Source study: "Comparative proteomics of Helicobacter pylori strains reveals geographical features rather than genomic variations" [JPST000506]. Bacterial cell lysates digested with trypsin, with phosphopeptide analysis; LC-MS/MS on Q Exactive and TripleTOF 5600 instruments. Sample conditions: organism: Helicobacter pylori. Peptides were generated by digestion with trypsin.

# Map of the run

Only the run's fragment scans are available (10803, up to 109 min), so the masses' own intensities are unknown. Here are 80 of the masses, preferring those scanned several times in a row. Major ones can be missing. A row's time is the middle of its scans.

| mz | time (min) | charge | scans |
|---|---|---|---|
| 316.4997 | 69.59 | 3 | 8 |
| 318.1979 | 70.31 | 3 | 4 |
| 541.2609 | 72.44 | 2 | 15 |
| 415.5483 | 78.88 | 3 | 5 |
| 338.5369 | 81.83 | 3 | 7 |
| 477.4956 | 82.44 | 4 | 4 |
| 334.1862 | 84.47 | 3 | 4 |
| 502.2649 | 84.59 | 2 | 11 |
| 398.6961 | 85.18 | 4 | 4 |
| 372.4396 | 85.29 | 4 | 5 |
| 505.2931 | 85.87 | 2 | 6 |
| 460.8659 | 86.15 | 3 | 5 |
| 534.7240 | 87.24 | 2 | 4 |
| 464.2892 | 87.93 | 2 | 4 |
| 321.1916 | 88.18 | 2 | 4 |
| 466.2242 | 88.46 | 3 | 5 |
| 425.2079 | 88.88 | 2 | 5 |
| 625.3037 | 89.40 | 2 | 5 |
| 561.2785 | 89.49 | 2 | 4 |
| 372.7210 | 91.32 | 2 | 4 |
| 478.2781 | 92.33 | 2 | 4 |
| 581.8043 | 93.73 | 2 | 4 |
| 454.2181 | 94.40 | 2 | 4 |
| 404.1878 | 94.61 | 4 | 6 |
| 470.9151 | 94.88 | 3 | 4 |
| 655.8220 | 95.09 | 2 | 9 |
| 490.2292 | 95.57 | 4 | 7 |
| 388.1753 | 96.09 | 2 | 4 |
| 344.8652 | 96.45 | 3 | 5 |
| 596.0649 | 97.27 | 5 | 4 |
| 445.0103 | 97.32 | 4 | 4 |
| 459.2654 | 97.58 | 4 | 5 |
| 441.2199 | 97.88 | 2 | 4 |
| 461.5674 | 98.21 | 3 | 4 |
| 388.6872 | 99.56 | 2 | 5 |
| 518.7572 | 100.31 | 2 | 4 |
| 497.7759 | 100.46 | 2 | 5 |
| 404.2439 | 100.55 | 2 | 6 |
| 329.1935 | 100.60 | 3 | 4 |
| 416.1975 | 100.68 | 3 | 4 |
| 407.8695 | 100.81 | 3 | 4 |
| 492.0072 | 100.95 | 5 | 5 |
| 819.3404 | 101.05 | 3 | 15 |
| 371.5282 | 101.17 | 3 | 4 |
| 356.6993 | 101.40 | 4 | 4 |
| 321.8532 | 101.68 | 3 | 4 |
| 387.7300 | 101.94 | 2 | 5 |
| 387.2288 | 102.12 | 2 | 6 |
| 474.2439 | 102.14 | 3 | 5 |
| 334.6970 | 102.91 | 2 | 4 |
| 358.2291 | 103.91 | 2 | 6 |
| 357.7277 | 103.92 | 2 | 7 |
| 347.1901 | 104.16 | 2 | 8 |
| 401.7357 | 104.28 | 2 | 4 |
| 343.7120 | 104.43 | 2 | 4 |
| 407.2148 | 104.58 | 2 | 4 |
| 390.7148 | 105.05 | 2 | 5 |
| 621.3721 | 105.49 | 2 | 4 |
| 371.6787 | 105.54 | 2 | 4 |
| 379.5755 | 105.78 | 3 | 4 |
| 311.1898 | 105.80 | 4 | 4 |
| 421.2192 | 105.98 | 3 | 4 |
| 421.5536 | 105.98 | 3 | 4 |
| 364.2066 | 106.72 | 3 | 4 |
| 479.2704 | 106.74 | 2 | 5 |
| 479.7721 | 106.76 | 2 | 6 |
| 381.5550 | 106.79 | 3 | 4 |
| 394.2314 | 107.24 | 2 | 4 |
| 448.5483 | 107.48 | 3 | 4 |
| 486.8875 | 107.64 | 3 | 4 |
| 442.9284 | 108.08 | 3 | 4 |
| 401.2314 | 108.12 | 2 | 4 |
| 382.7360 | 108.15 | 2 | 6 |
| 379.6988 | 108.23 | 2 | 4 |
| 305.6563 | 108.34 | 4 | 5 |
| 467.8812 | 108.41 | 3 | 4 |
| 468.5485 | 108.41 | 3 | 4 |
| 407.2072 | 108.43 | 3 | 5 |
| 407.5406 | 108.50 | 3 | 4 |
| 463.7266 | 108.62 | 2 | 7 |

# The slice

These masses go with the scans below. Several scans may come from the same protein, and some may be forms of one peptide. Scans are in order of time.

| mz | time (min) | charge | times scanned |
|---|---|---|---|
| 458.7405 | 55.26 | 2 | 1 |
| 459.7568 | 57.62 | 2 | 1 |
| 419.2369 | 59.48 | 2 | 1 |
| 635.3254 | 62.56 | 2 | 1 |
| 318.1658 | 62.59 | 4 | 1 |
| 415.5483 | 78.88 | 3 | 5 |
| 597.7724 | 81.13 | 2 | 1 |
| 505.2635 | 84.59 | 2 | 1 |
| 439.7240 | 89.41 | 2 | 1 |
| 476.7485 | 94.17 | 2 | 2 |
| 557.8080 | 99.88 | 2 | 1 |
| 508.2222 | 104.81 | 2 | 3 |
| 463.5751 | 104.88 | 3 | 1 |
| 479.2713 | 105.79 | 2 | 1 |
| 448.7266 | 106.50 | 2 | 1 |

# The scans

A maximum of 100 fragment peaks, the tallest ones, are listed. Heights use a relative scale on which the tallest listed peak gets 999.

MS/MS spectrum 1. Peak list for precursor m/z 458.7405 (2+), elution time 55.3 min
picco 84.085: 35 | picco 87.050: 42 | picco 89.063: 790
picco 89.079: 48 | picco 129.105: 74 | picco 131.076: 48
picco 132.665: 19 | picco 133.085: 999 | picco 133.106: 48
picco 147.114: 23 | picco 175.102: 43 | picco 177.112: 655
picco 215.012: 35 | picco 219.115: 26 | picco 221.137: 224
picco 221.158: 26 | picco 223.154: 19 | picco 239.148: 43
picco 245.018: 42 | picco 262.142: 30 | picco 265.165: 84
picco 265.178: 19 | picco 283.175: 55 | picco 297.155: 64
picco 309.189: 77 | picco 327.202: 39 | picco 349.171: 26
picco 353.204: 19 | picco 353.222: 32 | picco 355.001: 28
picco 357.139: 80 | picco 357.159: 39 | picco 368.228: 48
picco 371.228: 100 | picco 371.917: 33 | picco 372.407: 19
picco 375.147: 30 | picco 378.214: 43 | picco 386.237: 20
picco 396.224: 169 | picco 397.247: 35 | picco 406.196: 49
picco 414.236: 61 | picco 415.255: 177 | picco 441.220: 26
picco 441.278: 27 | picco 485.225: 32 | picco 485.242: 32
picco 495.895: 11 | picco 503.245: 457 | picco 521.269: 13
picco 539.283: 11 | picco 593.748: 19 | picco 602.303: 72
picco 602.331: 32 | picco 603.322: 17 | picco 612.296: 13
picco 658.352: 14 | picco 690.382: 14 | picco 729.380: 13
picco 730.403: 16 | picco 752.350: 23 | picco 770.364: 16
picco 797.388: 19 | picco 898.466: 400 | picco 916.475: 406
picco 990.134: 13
Possible identities:
#1 EGKVPGSDK [99%]
Labelled peaks: y1 147.114, y2 262.142, b3-H2O 297.155, y3 349.171, a4 386.237, b4-H2O 396.224, y4 406.196, b4 414.236, y5-H2O 485.242, y5 503.245, y6 602.303, y7 730.403, b8-H2O 752.350, b8 770.364, precursor 916.475

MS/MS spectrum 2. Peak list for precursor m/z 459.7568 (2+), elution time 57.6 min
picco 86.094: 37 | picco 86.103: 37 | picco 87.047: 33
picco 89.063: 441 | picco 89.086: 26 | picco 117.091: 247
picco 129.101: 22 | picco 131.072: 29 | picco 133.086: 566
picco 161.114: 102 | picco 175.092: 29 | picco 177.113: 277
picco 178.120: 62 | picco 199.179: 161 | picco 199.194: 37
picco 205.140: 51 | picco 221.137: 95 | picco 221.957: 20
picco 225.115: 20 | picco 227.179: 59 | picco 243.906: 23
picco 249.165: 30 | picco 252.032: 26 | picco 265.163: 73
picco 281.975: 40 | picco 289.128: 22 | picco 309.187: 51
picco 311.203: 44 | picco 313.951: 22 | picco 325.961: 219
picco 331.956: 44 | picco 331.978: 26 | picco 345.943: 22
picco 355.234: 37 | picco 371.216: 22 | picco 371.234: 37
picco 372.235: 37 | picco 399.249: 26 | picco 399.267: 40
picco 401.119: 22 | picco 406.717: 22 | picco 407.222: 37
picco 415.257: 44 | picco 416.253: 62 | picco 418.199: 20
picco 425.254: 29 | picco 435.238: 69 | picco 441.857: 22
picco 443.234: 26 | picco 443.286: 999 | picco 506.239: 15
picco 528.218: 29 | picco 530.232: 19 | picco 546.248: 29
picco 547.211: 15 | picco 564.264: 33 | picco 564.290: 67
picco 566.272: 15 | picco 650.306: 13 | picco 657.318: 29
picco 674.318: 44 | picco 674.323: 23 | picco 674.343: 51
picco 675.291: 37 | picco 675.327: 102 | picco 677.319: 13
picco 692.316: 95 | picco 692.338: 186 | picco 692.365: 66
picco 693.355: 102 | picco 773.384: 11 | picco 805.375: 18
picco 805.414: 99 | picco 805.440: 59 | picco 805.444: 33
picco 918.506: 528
Possible identities:
#1 IIQEC(cam)KK [85%]
#2 none of these [15%]
Labelled peaks: L/I immonium 86.094, y1-H2O 129.101, a2 199.179, b2 227.179, b3 355.234, y3 435.238, y4 564.290, y5-H2O 674.323, y5 692.338, y6 805.414, precursor 918.506

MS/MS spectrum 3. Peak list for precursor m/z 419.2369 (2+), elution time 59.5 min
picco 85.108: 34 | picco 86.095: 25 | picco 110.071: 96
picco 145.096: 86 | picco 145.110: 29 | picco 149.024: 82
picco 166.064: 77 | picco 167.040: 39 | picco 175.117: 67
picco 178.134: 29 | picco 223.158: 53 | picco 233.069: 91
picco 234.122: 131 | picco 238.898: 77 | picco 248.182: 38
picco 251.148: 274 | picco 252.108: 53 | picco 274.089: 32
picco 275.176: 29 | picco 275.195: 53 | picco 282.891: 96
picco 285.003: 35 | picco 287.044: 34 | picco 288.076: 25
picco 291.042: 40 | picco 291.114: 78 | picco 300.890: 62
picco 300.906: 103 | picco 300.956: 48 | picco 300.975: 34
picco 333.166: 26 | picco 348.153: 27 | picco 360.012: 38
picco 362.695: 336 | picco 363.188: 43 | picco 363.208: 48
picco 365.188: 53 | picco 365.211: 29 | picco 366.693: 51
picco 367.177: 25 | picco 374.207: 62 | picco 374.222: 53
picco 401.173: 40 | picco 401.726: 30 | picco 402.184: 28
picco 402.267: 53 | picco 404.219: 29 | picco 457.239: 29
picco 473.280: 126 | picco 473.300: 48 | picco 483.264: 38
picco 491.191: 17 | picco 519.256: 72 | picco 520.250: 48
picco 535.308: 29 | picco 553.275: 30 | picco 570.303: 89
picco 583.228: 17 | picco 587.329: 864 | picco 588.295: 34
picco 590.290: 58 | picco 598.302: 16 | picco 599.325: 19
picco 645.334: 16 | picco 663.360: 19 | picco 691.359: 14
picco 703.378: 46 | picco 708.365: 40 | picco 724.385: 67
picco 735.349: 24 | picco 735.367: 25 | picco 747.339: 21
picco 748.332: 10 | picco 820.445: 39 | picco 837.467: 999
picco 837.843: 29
Possible identities:
#1 IHNVAQR [99%]
Labelled peaks: L/I immonium 86.095, H immonium 110.071, y1 175.117, a2 223.158, b2 251.148, y6++ 362.695, b3 365.188, y3 374.207, y4 473.280, b5 535.308, y5-NH3 570.303, y5 587.329, b6-H2O 645.334, b6 663.360, y6 724.385, precursor 837.467

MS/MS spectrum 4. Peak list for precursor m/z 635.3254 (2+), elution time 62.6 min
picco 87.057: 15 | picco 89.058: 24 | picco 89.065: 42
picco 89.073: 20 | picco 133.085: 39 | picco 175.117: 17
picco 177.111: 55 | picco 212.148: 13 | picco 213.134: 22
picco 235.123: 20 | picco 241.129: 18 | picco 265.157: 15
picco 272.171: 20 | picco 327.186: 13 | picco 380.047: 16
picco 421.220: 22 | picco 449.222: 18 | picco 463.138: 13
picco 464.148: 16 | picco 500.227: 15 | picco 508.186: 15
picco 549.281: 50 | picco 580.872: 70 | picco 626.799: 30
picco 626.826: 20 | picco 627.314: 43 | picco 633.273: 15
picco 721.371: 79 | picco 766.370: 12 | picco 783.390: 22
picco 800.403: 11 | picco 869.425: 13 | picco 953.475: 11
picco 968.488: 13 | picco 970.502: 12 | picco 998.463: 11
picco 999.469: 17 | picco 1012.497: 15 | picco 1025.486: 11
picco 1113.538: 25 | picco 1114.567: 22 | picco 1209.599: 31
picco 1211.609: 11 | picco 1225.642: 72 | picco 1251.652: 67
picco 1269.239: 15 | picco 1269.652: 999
Possible identities:
#1 RTYQPHNTPR [90%]
Labelled peaks: N immonium 87.057, y1 175.117, b2-NH3 241.129, y2 272.171, b3 421.220, b7++ 449.222, b4 549.281, y6 721.371, b6-NH3 766.370, b6 783.390, b8 998.463, y8 1012.497, y9 1113.538

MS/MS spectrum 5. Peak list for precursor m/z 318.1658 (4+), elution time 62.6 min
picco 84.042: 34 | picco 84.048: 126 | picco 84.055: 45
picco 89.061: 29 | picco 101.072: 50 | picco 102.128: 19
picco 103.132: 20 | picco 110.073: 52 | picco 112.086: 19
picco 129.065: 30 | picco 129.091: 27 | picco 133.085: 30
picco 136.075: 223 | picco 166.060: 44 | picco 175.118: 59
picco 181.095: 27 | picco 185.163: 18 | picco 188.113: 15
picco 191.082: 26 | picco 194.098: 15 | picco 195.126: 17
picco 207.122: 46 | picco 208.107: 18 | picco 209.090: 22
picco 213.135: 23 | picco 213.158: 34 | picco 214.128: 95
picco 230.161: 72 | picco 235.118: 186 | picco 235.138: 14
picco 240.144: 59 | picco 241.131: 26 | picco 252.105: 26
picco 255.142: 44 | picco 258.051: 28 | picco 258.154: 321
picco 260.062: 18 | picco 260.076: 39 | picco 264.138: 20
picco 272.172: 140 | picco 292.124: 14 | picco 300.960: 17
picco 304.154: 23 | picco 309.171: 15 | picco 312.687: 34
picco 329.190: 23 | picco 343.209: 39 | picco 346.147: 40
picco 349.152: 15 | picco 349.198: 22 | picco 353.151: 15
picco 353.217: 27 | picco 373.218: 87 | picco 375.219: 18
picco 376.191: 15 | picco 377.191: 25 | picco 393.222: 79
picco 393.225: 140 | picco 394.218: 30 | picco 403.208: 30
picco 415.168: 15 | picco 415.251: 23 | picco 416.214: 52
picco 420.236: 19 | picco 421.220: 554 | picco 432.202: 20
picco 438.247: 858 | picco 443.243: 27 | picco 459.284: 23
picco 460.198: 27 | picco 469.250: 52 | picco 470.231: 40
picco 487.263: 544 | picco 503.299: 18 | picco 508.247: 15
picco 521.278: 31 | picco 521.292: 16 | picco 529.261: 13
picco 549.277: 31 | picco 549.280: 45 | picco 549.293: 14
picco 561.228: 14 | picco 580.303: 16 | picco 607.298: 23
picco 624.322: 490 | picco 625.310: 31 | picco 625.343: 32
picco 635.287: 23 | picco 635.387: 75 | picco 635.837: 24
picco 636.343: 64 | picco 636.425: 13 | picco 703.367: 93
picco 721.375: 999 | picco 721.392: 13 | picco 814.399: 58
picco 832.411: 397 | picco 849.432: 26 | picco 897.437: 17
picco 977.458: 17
The same neutral mass as scan 4, at another charge and at about the same time. Shared peaks include that scan's b3, b4, y1, y2 and y6.
Possible identities:
#1 RTYQPHNTPR [99%]
Labelled peaks: Q immonium 101.072, H immonium 110.073, R-NH3 immonium 112.086, Y immonium 136.075, y1 175.118, a2 230.161, PH internal 235.118, b2-H2O 240.144, y6+++ 241.131, y2-NH3 255.142, b2 258.154, y2 272.172, y5-NH3++ 304.154, y3 373.218, a3 393.225, b3-H2O 403.208, y7-H2O++ 416.214, b3 421.220, y4-H2O 469.250, y4-NH3 470.231, y4 487.263, b4 549.277, y5-NH3 607.298, y5 624.322, y6-H2O 703.367, y6 721.375, y7-NH3 832.411, y7 849.432, b7 897.437

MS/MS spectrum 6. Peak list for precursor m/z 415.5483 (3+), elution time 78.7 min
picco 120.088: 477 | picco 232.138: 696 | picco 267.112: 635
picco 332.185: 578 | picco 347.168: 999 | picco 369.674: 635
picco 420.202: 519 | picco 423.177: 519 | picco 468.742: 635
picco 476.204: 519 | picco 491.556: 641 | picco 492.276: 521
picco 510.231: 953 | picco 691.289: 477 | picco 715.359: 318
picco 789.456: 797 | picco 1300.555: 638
Possible identities: no confident match

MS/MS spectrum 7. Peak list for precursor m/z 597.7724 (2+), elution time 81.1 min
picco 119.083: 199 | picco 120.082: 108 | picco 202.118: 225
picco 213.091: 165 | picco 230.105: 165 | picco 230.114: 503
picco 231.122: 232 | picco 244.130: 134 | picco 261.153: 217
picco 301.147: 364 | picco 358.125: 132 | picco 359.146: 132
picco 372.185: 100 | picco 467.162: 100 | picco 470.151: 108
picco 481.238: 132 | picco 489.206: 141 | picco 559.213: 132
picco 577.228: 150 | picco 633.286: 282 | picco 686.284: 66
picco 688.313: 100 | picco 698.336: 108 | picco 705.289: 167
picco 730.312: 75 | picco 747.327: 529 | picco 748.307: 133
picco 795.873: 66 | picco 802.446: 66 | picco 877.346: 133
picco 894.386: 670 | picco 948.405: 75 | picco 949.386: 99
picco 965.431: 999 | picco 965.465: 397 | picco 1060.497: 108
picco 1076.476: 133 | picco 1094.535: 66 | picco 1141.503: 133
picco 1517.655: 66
Possible identities:
#1 TQAFNNEENK [99%]
Labelled peaks: F immonium 120.082, a2 202.118, b2-NH3 213.091, b2 230.114, y2-NH3 244.130, y2 261.153, b3 301.147, y3-H2O 372.185, y5 633.286, y6-NH3 730.312, y6 747.327, y7 894.386, y8-NH3 948.405, y8 965.431, y9-NH3 1076.476

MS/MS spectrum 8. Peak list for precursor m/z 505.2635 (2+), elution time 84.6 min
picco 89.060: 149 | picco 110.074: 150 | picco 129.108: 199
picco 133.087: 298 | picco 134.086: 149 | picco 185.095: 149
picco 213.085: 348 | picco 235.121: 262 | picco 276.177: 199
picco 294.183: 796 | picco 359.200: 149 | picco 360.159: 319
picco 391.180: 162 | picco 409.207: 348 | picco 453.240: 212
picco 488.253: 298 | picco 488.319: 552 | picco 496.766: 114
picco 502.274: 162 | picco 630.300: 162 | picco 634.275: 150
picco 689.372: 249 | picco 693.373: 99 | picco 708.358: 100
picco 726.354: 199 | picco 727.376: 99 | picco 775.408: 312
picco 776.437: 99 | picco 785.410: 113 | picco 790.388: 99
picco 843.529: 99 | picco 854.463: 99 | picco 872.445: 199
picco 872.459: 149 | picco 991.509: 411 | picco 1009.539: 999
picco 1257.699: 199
Possible identities:
#1 HPSSLGHFK [95%]
Labelled peaks: H immonium 110.074, b2 235.121, y2 294.183, b4-H2O 391.180, y4 488.253, y7 775.408, y8-H2O 854.463, y8 872.459

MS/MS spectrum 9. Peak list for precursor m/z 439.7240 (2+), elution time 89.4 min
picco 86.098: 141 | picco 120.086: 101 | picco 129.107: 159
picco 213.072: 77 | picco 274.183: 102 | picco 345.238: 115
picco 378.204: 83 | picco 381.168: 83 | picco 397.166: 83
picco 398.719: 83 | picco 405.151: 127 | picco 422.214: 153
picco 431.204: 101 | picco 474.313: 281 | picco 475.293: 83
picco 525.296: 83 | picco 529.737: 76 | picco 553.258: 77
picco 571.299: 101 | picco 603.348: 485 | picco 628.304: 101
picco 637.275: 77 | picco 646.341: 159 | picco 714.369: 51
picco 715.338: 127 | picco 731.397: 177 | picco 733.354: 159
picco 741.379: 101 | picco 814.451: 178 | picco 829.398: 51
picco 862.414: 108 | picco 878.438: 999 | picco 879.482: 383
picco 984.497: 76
Possible identities:
#1 M(ox)QESIVR [98%]
Labelled peaks: L/I immonium 86.098, y2 274.183, b3 405.151, precursor-NH3++ 431.204, y5 603.348, y6-NH3 714.369, y6 731.397, precursor 878.438

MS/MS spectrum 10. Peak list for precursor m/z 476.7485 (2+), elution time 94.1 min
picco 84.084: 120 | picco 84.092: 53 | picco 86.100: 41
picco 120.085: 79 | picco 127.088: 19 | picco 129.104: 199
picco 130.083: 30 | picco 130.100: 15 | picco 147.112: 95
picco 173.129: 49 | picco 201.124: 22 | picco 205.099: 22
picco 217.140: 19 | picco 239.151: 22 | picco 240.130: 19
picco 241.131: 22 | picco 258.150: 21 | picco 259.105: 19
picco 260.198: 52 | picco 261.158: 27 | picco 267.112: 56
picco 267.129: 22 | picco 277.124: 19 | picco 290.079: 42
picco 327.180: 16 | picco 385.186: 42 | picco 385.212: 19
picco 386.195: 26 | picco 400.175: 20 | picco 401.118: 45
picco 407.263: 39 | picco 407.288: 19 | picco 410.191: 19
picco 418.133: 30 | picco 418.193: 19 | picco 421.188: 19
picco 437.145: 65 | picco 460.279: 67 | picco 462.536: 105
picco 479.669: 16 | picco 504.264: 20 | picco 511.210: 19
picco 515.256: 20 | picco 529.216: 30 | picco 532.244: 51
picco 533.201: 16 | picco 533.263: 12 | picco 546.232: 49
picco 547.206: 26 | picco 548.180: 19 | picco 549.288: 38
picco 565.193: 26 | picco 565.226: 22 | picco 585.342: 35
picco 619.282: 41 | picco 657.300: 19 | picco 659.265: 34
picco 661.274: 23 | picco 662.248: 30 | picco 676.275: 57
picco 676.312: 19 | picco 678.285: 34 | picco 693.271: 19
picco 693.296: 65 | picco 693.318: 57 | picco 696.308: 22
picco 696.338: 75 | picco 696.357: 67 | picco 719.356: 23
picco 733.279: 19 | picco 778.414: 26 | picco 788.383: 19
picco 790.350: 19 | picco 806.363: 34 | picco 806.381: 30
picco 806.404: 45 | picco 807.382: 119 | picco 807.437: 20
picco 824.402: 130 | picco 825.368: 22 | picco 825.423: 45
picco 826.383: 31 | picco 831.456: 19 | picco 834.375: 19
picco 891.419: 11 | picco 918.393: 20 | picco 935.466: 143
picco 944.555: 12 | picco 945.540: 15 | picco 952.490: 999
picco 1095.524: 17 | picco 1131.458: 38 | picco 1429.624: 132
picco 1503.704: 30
Possible identities:
#1 KQC(cam)EFIK [95%]
Labelled peaks: y1 147.112, b2-H2O 239.151, b2-NH3 240.130, y2 260.198, y3 407.263, b4-NH3 529.216, b4 546.232, b5-NH3 676.275, b5 693.296, y5 696.338, b6-H2O 788.383, b6 806.381, y6-NH3 807.382, y6 824.402, precursor 952.490

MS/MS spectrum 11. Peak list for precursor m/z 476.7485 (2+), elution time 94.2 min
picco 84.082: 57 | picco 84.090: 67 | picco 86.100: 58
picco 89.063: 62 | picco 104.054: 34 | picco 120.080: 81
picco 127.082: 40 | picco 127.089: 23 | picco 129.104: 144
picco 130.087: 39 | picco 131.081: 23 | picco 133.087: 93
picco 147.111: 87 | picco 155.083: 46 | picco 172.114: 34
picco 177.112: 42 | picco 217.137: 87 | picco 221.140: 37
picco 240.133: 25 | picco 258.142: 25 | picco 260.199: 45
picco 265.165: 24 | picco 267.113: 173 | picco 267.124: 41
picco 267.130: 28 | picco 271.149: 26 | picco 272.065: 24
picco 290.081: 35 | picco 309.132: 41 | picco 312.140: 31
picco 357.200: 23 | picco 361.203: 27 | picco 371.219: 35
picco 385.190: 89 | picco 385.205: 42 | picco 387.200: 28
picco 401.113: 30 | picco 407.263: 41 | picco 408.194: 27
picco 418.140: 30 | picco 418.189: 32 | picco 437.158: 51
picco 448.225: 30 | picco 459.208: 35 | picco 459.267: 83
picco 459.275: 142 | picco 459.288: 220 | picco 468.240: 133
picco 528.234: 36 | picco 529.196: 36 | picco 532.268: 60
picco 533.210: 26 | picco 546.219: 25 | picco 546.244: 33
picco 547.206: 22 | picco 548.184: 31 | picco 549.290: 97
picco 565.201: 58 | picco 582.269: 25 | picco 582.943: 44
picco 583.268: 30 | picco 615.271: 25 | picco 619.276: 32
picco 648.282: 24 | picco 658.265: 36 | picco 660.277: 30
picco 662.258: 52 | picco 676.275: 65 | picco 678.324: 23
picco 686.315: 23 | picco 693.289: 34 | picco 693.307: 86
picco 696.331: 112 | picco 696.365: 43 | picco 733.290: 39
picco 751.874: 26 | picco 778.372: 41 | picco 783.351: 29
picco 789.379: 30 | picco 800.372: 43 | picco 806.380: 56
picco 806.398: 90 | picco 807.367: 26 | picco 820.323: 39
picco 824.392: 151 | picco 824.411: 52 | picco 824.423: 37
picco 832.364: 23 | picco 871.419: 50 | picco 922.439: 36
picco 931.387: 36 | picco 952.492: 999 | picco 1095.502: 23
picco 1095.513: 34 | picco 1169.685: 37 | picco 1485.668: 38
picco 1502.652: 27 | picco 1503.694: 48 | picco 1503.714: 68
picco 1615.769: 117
Same precursor as scan 10 and at about the same time. Recurring here: that scan's b4, b5, b6, y1, y2, y3, y5 and y6.
Possible identities:
#1 KQC(cam)EFIK [95%]
Labelled peaks: F immonium 120.080, y1-NH3 130.087, y1 147.111, b2-NH3 240.133, y2 260.199, y3 407.263, precursor-NH3++ 468.240, b4-H2O 528.234, b4-NH3 529.196, b4 546.244, b5-NH3 676.275, y5-H2O 678.324, b5 693.307, y5 696.331, b6 806.380, y6-NH3 807.367, y6 824.392, precursor 952.492

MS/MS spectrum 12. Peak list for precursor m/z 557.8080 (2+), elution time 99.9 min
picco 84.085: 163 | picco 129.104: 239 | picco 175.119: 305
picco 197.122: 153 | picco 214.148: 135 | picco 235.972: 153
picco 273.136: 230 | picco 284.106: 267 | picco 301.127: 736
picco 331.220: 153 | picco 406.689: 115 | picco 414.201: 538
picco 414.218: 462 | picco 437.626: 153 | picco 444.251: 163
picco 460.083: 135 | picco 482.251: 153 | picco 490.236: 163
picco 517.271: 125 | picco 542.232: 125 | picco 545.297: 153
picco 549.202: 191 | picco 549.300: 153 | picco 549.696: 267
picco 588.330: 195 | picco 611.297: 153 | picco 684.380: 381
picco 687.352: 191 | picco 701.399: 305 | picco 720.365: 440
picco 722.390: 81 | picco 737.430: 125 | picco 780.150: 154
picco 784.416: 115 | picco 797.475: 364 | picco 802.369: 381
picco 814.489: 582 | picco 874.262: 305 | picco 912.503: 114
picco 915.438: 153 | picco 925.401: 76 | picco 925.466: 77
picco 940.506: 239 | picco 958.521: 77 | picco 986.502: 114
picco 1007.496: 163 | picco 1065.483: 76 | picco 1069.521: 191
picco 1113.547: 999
Possible identities:
#1 YHLIAGERR [98%]
Labelled peaks: y1 175.119, a2 273.136, b2 301.127, y2 331.220, b3 414.218, precursor-NH3++ 549.300, y5 588.330, y6-NH3 684.380, y6 701.399, y7-NH3 797.475, y7 814.489, a8 912.503, b8 940.506

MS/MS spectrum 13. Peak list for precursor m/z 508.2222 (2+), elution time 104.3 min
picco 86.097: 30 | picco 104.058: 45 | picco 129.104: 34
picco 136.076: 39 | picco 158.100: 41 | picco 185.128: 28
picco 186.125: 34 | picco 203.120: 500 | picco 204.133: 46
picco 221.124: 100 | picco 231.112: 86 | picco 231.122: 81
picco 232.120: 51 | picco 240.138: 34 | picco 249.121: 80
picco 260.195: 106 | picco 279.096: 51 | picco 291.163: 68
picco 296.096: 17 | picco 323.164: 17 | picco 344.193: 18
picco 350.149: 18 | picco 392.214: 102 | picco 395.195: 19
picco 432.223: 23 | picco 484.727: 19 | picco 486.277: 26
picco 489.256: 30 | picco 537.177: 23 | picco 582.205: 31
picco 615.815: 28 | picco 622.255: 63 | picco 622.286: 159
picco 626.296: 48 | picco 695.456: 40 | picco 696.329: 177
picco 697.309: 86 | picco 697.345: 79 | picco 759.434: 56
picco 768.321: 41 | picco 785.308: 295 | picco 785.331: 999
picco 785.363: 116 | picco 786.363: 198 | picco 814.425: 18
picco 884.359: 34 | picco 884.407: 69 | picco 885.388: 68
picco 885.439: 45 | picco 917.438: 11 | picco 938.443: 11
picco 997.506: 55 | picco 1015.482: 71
Possible identities:
#1 MVYDDTSGK [98%]
Labelled peaks: Y immonium 136.076, a2 203.120, y2 204.133, b2 231.112, YD internal 279.096, y3 291.163, y4 392.214, y7 785.331, y8 884.407

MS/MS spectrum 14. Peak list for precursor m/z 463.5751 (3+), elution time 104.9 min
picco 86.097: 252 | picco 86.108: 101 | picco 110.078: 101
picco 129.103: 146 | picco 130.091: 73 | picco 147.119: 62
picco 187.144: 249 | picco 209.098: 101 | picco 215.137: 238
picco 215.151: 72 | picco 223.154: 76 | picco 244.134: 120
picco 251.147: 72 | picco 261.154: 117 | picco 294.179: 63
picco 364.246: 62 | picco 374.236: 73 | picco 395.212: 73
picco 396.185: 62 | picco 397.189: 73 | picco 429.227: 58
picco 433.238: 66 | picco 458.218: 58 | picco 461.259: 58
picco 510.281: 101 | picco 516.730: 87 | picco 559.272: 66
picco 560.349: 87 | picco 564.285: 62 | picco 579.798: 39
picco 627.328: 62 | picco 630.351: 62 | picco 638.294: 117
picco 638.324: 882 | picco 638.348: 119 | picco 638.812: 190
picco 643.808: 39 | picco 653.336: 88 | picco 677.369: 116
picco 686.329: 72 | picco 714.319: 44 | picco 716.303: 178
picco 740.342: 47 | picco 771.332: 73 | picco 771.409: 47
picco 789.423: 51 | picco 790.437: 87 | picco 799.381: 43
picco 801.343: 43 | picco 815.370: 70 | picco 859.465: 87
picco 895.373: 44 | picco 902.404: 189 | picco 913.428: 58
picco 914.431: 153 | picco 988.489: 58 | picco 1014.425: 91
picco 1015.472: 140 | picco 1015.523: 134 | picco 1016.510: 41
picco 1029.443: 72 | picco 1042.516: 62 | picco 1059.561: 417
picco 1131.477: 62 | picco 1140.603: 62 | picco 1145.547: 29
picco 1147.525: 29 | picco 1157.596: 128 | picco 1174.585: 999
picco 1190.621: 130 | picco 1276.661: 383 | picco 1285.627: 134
Possible identities:
#1 ITN(deam)NRNDVSINK [60%]
#2 ITNN(deam)RNDVSINK [25%]
#3 ITNNRN(deam)DVSINK [10%]
Labelled peaks (first sequence): L/I immonium 86.097, y1-H2O 129.103, a2 187.144, b2 215.137, y2 261.154, y3 374.236, y7++ 395.212, y5 560.349, y11++ 638.324, y7-H2O 771.409, y7 789.423, b9 1015.472, y9-NH3 1042.516, y9 1059.561, y10 1174.585

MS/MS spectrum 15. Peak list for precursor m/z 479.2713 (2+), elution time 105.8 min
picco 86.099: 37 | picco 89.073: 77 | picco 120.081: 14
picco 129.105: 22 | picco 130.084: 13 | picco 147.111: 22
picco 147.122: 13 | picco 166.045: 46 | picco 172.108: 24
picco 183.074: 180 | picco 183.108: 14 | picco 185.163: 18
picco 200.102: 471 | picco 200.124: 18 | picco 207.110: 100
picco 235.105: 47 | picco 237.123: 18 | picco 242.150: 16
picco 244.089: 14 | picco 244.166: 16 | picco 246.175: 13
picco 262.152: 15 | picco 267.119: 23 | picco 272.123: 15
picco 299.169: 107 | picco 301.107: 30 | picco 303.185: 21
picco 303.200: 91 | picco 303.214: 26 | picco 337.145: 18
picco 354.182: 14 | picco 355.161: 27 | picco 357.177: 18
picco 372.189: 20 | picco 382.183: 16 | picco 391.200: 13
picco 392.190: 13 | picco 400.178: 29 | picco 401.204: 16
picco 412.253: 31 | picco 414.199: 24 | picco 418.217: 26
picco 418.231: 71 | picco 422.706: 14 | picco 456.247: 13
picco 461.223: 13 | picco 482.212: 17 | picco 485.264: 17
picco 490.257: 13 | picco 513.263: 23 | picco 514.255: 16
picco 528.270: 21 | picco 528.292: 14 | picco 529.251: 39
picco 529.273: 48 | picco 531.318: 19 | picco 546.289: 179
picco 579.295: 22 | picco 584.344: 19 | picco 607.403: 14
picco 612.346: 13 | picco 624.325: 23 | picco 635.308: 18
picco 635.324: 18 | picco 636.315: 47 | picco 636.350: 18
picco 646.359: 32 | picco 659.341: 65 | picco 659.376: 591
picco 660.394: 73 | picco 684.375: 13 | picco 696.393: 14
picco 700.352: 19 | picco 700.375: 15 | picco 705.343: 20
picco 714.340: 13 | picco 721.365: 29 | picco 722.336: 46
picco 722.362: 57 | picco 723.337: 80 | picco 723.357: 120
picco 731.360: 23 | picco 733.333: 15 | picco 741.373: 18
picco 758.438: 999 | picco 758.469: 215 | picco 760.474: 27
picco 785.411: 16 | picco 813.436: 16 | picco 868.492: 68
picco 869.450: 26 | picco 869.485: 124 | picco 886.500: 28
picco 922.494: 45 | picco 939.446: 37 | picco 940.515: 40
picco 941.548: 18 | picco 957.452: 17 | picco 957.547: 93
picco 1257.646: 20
Possible identities:
#1 AQVIQDGVK [99%]
Labelled peaks: L/I immonium 86.099, y1-NH3 130.084, y1 147.111, a2 172.108, b2-NH3 183.074, b2 200.102, IQ internal 242.150, DGV internal 272.123, b3 299.169, y3 303.200, IQD internal 357.177, QDGV internal 400.178, y4-NH3 401.204, b4 412.253, IQDG internal 414.199, y4 418.231, y5-H2O 528.270, y5 546.289, y6 659.376, y7 758.438, y8-H2O 868.492, y8-NH3 869.485, y8 886.500

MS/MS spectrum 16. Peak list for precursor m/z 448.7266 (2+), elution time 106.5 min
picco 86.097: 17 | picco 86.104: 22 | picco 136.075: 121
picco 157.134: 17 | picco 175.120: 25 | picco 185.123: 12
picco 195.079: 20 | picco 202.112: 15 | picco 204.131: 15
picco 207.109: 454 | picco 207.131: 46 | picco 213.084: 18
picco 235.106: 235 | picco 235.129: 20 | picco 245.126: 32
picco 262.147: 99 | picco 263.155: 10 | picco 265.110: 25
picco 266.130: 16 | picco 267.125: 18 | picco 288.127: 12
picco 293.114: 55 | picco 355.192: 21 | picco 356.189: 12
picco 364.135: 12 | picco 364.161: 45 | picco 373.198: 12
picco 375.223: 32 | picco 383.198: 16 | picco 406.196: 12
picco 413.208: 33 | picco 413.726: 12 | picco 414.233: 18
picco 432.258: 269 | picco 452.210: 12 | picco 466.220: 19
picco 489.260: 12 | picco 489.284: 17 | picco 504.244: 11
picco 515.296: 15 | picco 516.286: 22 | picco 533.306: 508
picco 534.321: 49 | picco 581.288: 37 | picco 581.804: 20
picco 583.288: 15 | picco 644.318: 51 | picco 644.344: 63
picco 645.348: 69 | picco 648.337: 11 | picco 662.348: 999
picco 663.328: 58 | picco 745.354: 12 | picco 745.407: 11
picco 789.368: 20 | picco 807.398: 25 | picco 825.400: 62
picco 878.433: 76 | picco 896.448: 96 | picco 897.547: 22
Possible identities:
#1 AYETGISR [99%]
Labelled peaks: L/I immonium 86.097, Y immonium 136.075, y1 175.120, a2 207.109, b2 235.106, y2-NH3 245.126, y2 262.147, YE internal 293.114, y7++ 413.208, y4 432.258, y5-H2O 515.296, y5-NH3 516.286, y5 533.306, y6-H2O 644.344, y6 662.348, y7-H2O 807.398, y7 825.400, precursor 896.448

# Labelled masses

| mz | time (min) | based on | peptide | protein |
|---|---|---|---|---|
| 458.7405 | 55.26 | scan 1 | EGKVPGSDK | DNA-binding protein HU (A0ABD7CCD5) |
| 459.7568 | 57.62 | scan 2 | IIQEC(cam)KK | ATP-dependent nuclease subunit B (A0AAE7DTI2) |
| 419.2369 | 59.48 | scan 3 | IHNVAQR | Aspartokinase (A0AAE7APJ8) |
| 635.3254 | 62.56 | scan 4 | RTYQPHNTPR | rpmH |
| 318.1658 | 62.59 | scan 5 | RTYQPHNTPR | rpmH |
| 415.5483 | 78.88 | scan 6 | unassigned | - |
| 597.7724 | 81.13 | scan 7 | TQAFNNEENK | Uncharacterized protein (A0A0J8H959) |
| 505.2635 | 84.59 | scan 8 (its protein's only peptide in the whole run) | HPSSLGHFK | rfaD (rests on one peptide) |
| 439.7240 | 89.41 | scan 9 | M(ox)QESIVR | PaaI family thioesterase (A0A7K1P1B5) |
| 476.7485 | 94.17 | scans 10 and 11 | KQC(cam)EFIK | rhpA |
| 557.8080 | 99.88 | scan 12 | YHLIAGERR | parB |
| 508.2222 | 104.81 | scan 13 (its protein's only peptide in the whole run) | MVYDDTSGK | Rhodanese-like domain-containing protein (A0A7K1P025) (rests on one peptide) |
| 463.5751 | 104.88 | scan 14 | ITN(deam)NRNDVSINK (site uncertain) | ATP-dependent nuclease subunit B (A0AAE7DTI2) |
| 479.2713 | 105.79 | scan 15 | AQVIQDGVK | PaaI family thioesterase (A0A7K1P1B5) |
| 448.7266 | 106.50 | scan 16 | AYETGISR | Uncharacterized protein (A0A0J8H959) |

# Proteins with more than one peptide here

- Scans 2 and 14: 2 peptides of ATP-dependent nuclease subunit B (HK440_02265, A0AAE7DTI2). These scans cover residues 91-102 and 425-431 of its 431 residues.
- Scans 7 and 16: 2 peptides of Uncharacterized protein (BIZ48_06910, A0A0J8H959). These scans cover residues 159-166 and 226-235 of its 242 residues.
- Scans 9 and 15: 2 peptides of PaaI family thioesterase (F7218_06035, A0A7K1P1B5). These scans cover residues 1-7 and 97-105 of its 142 residues.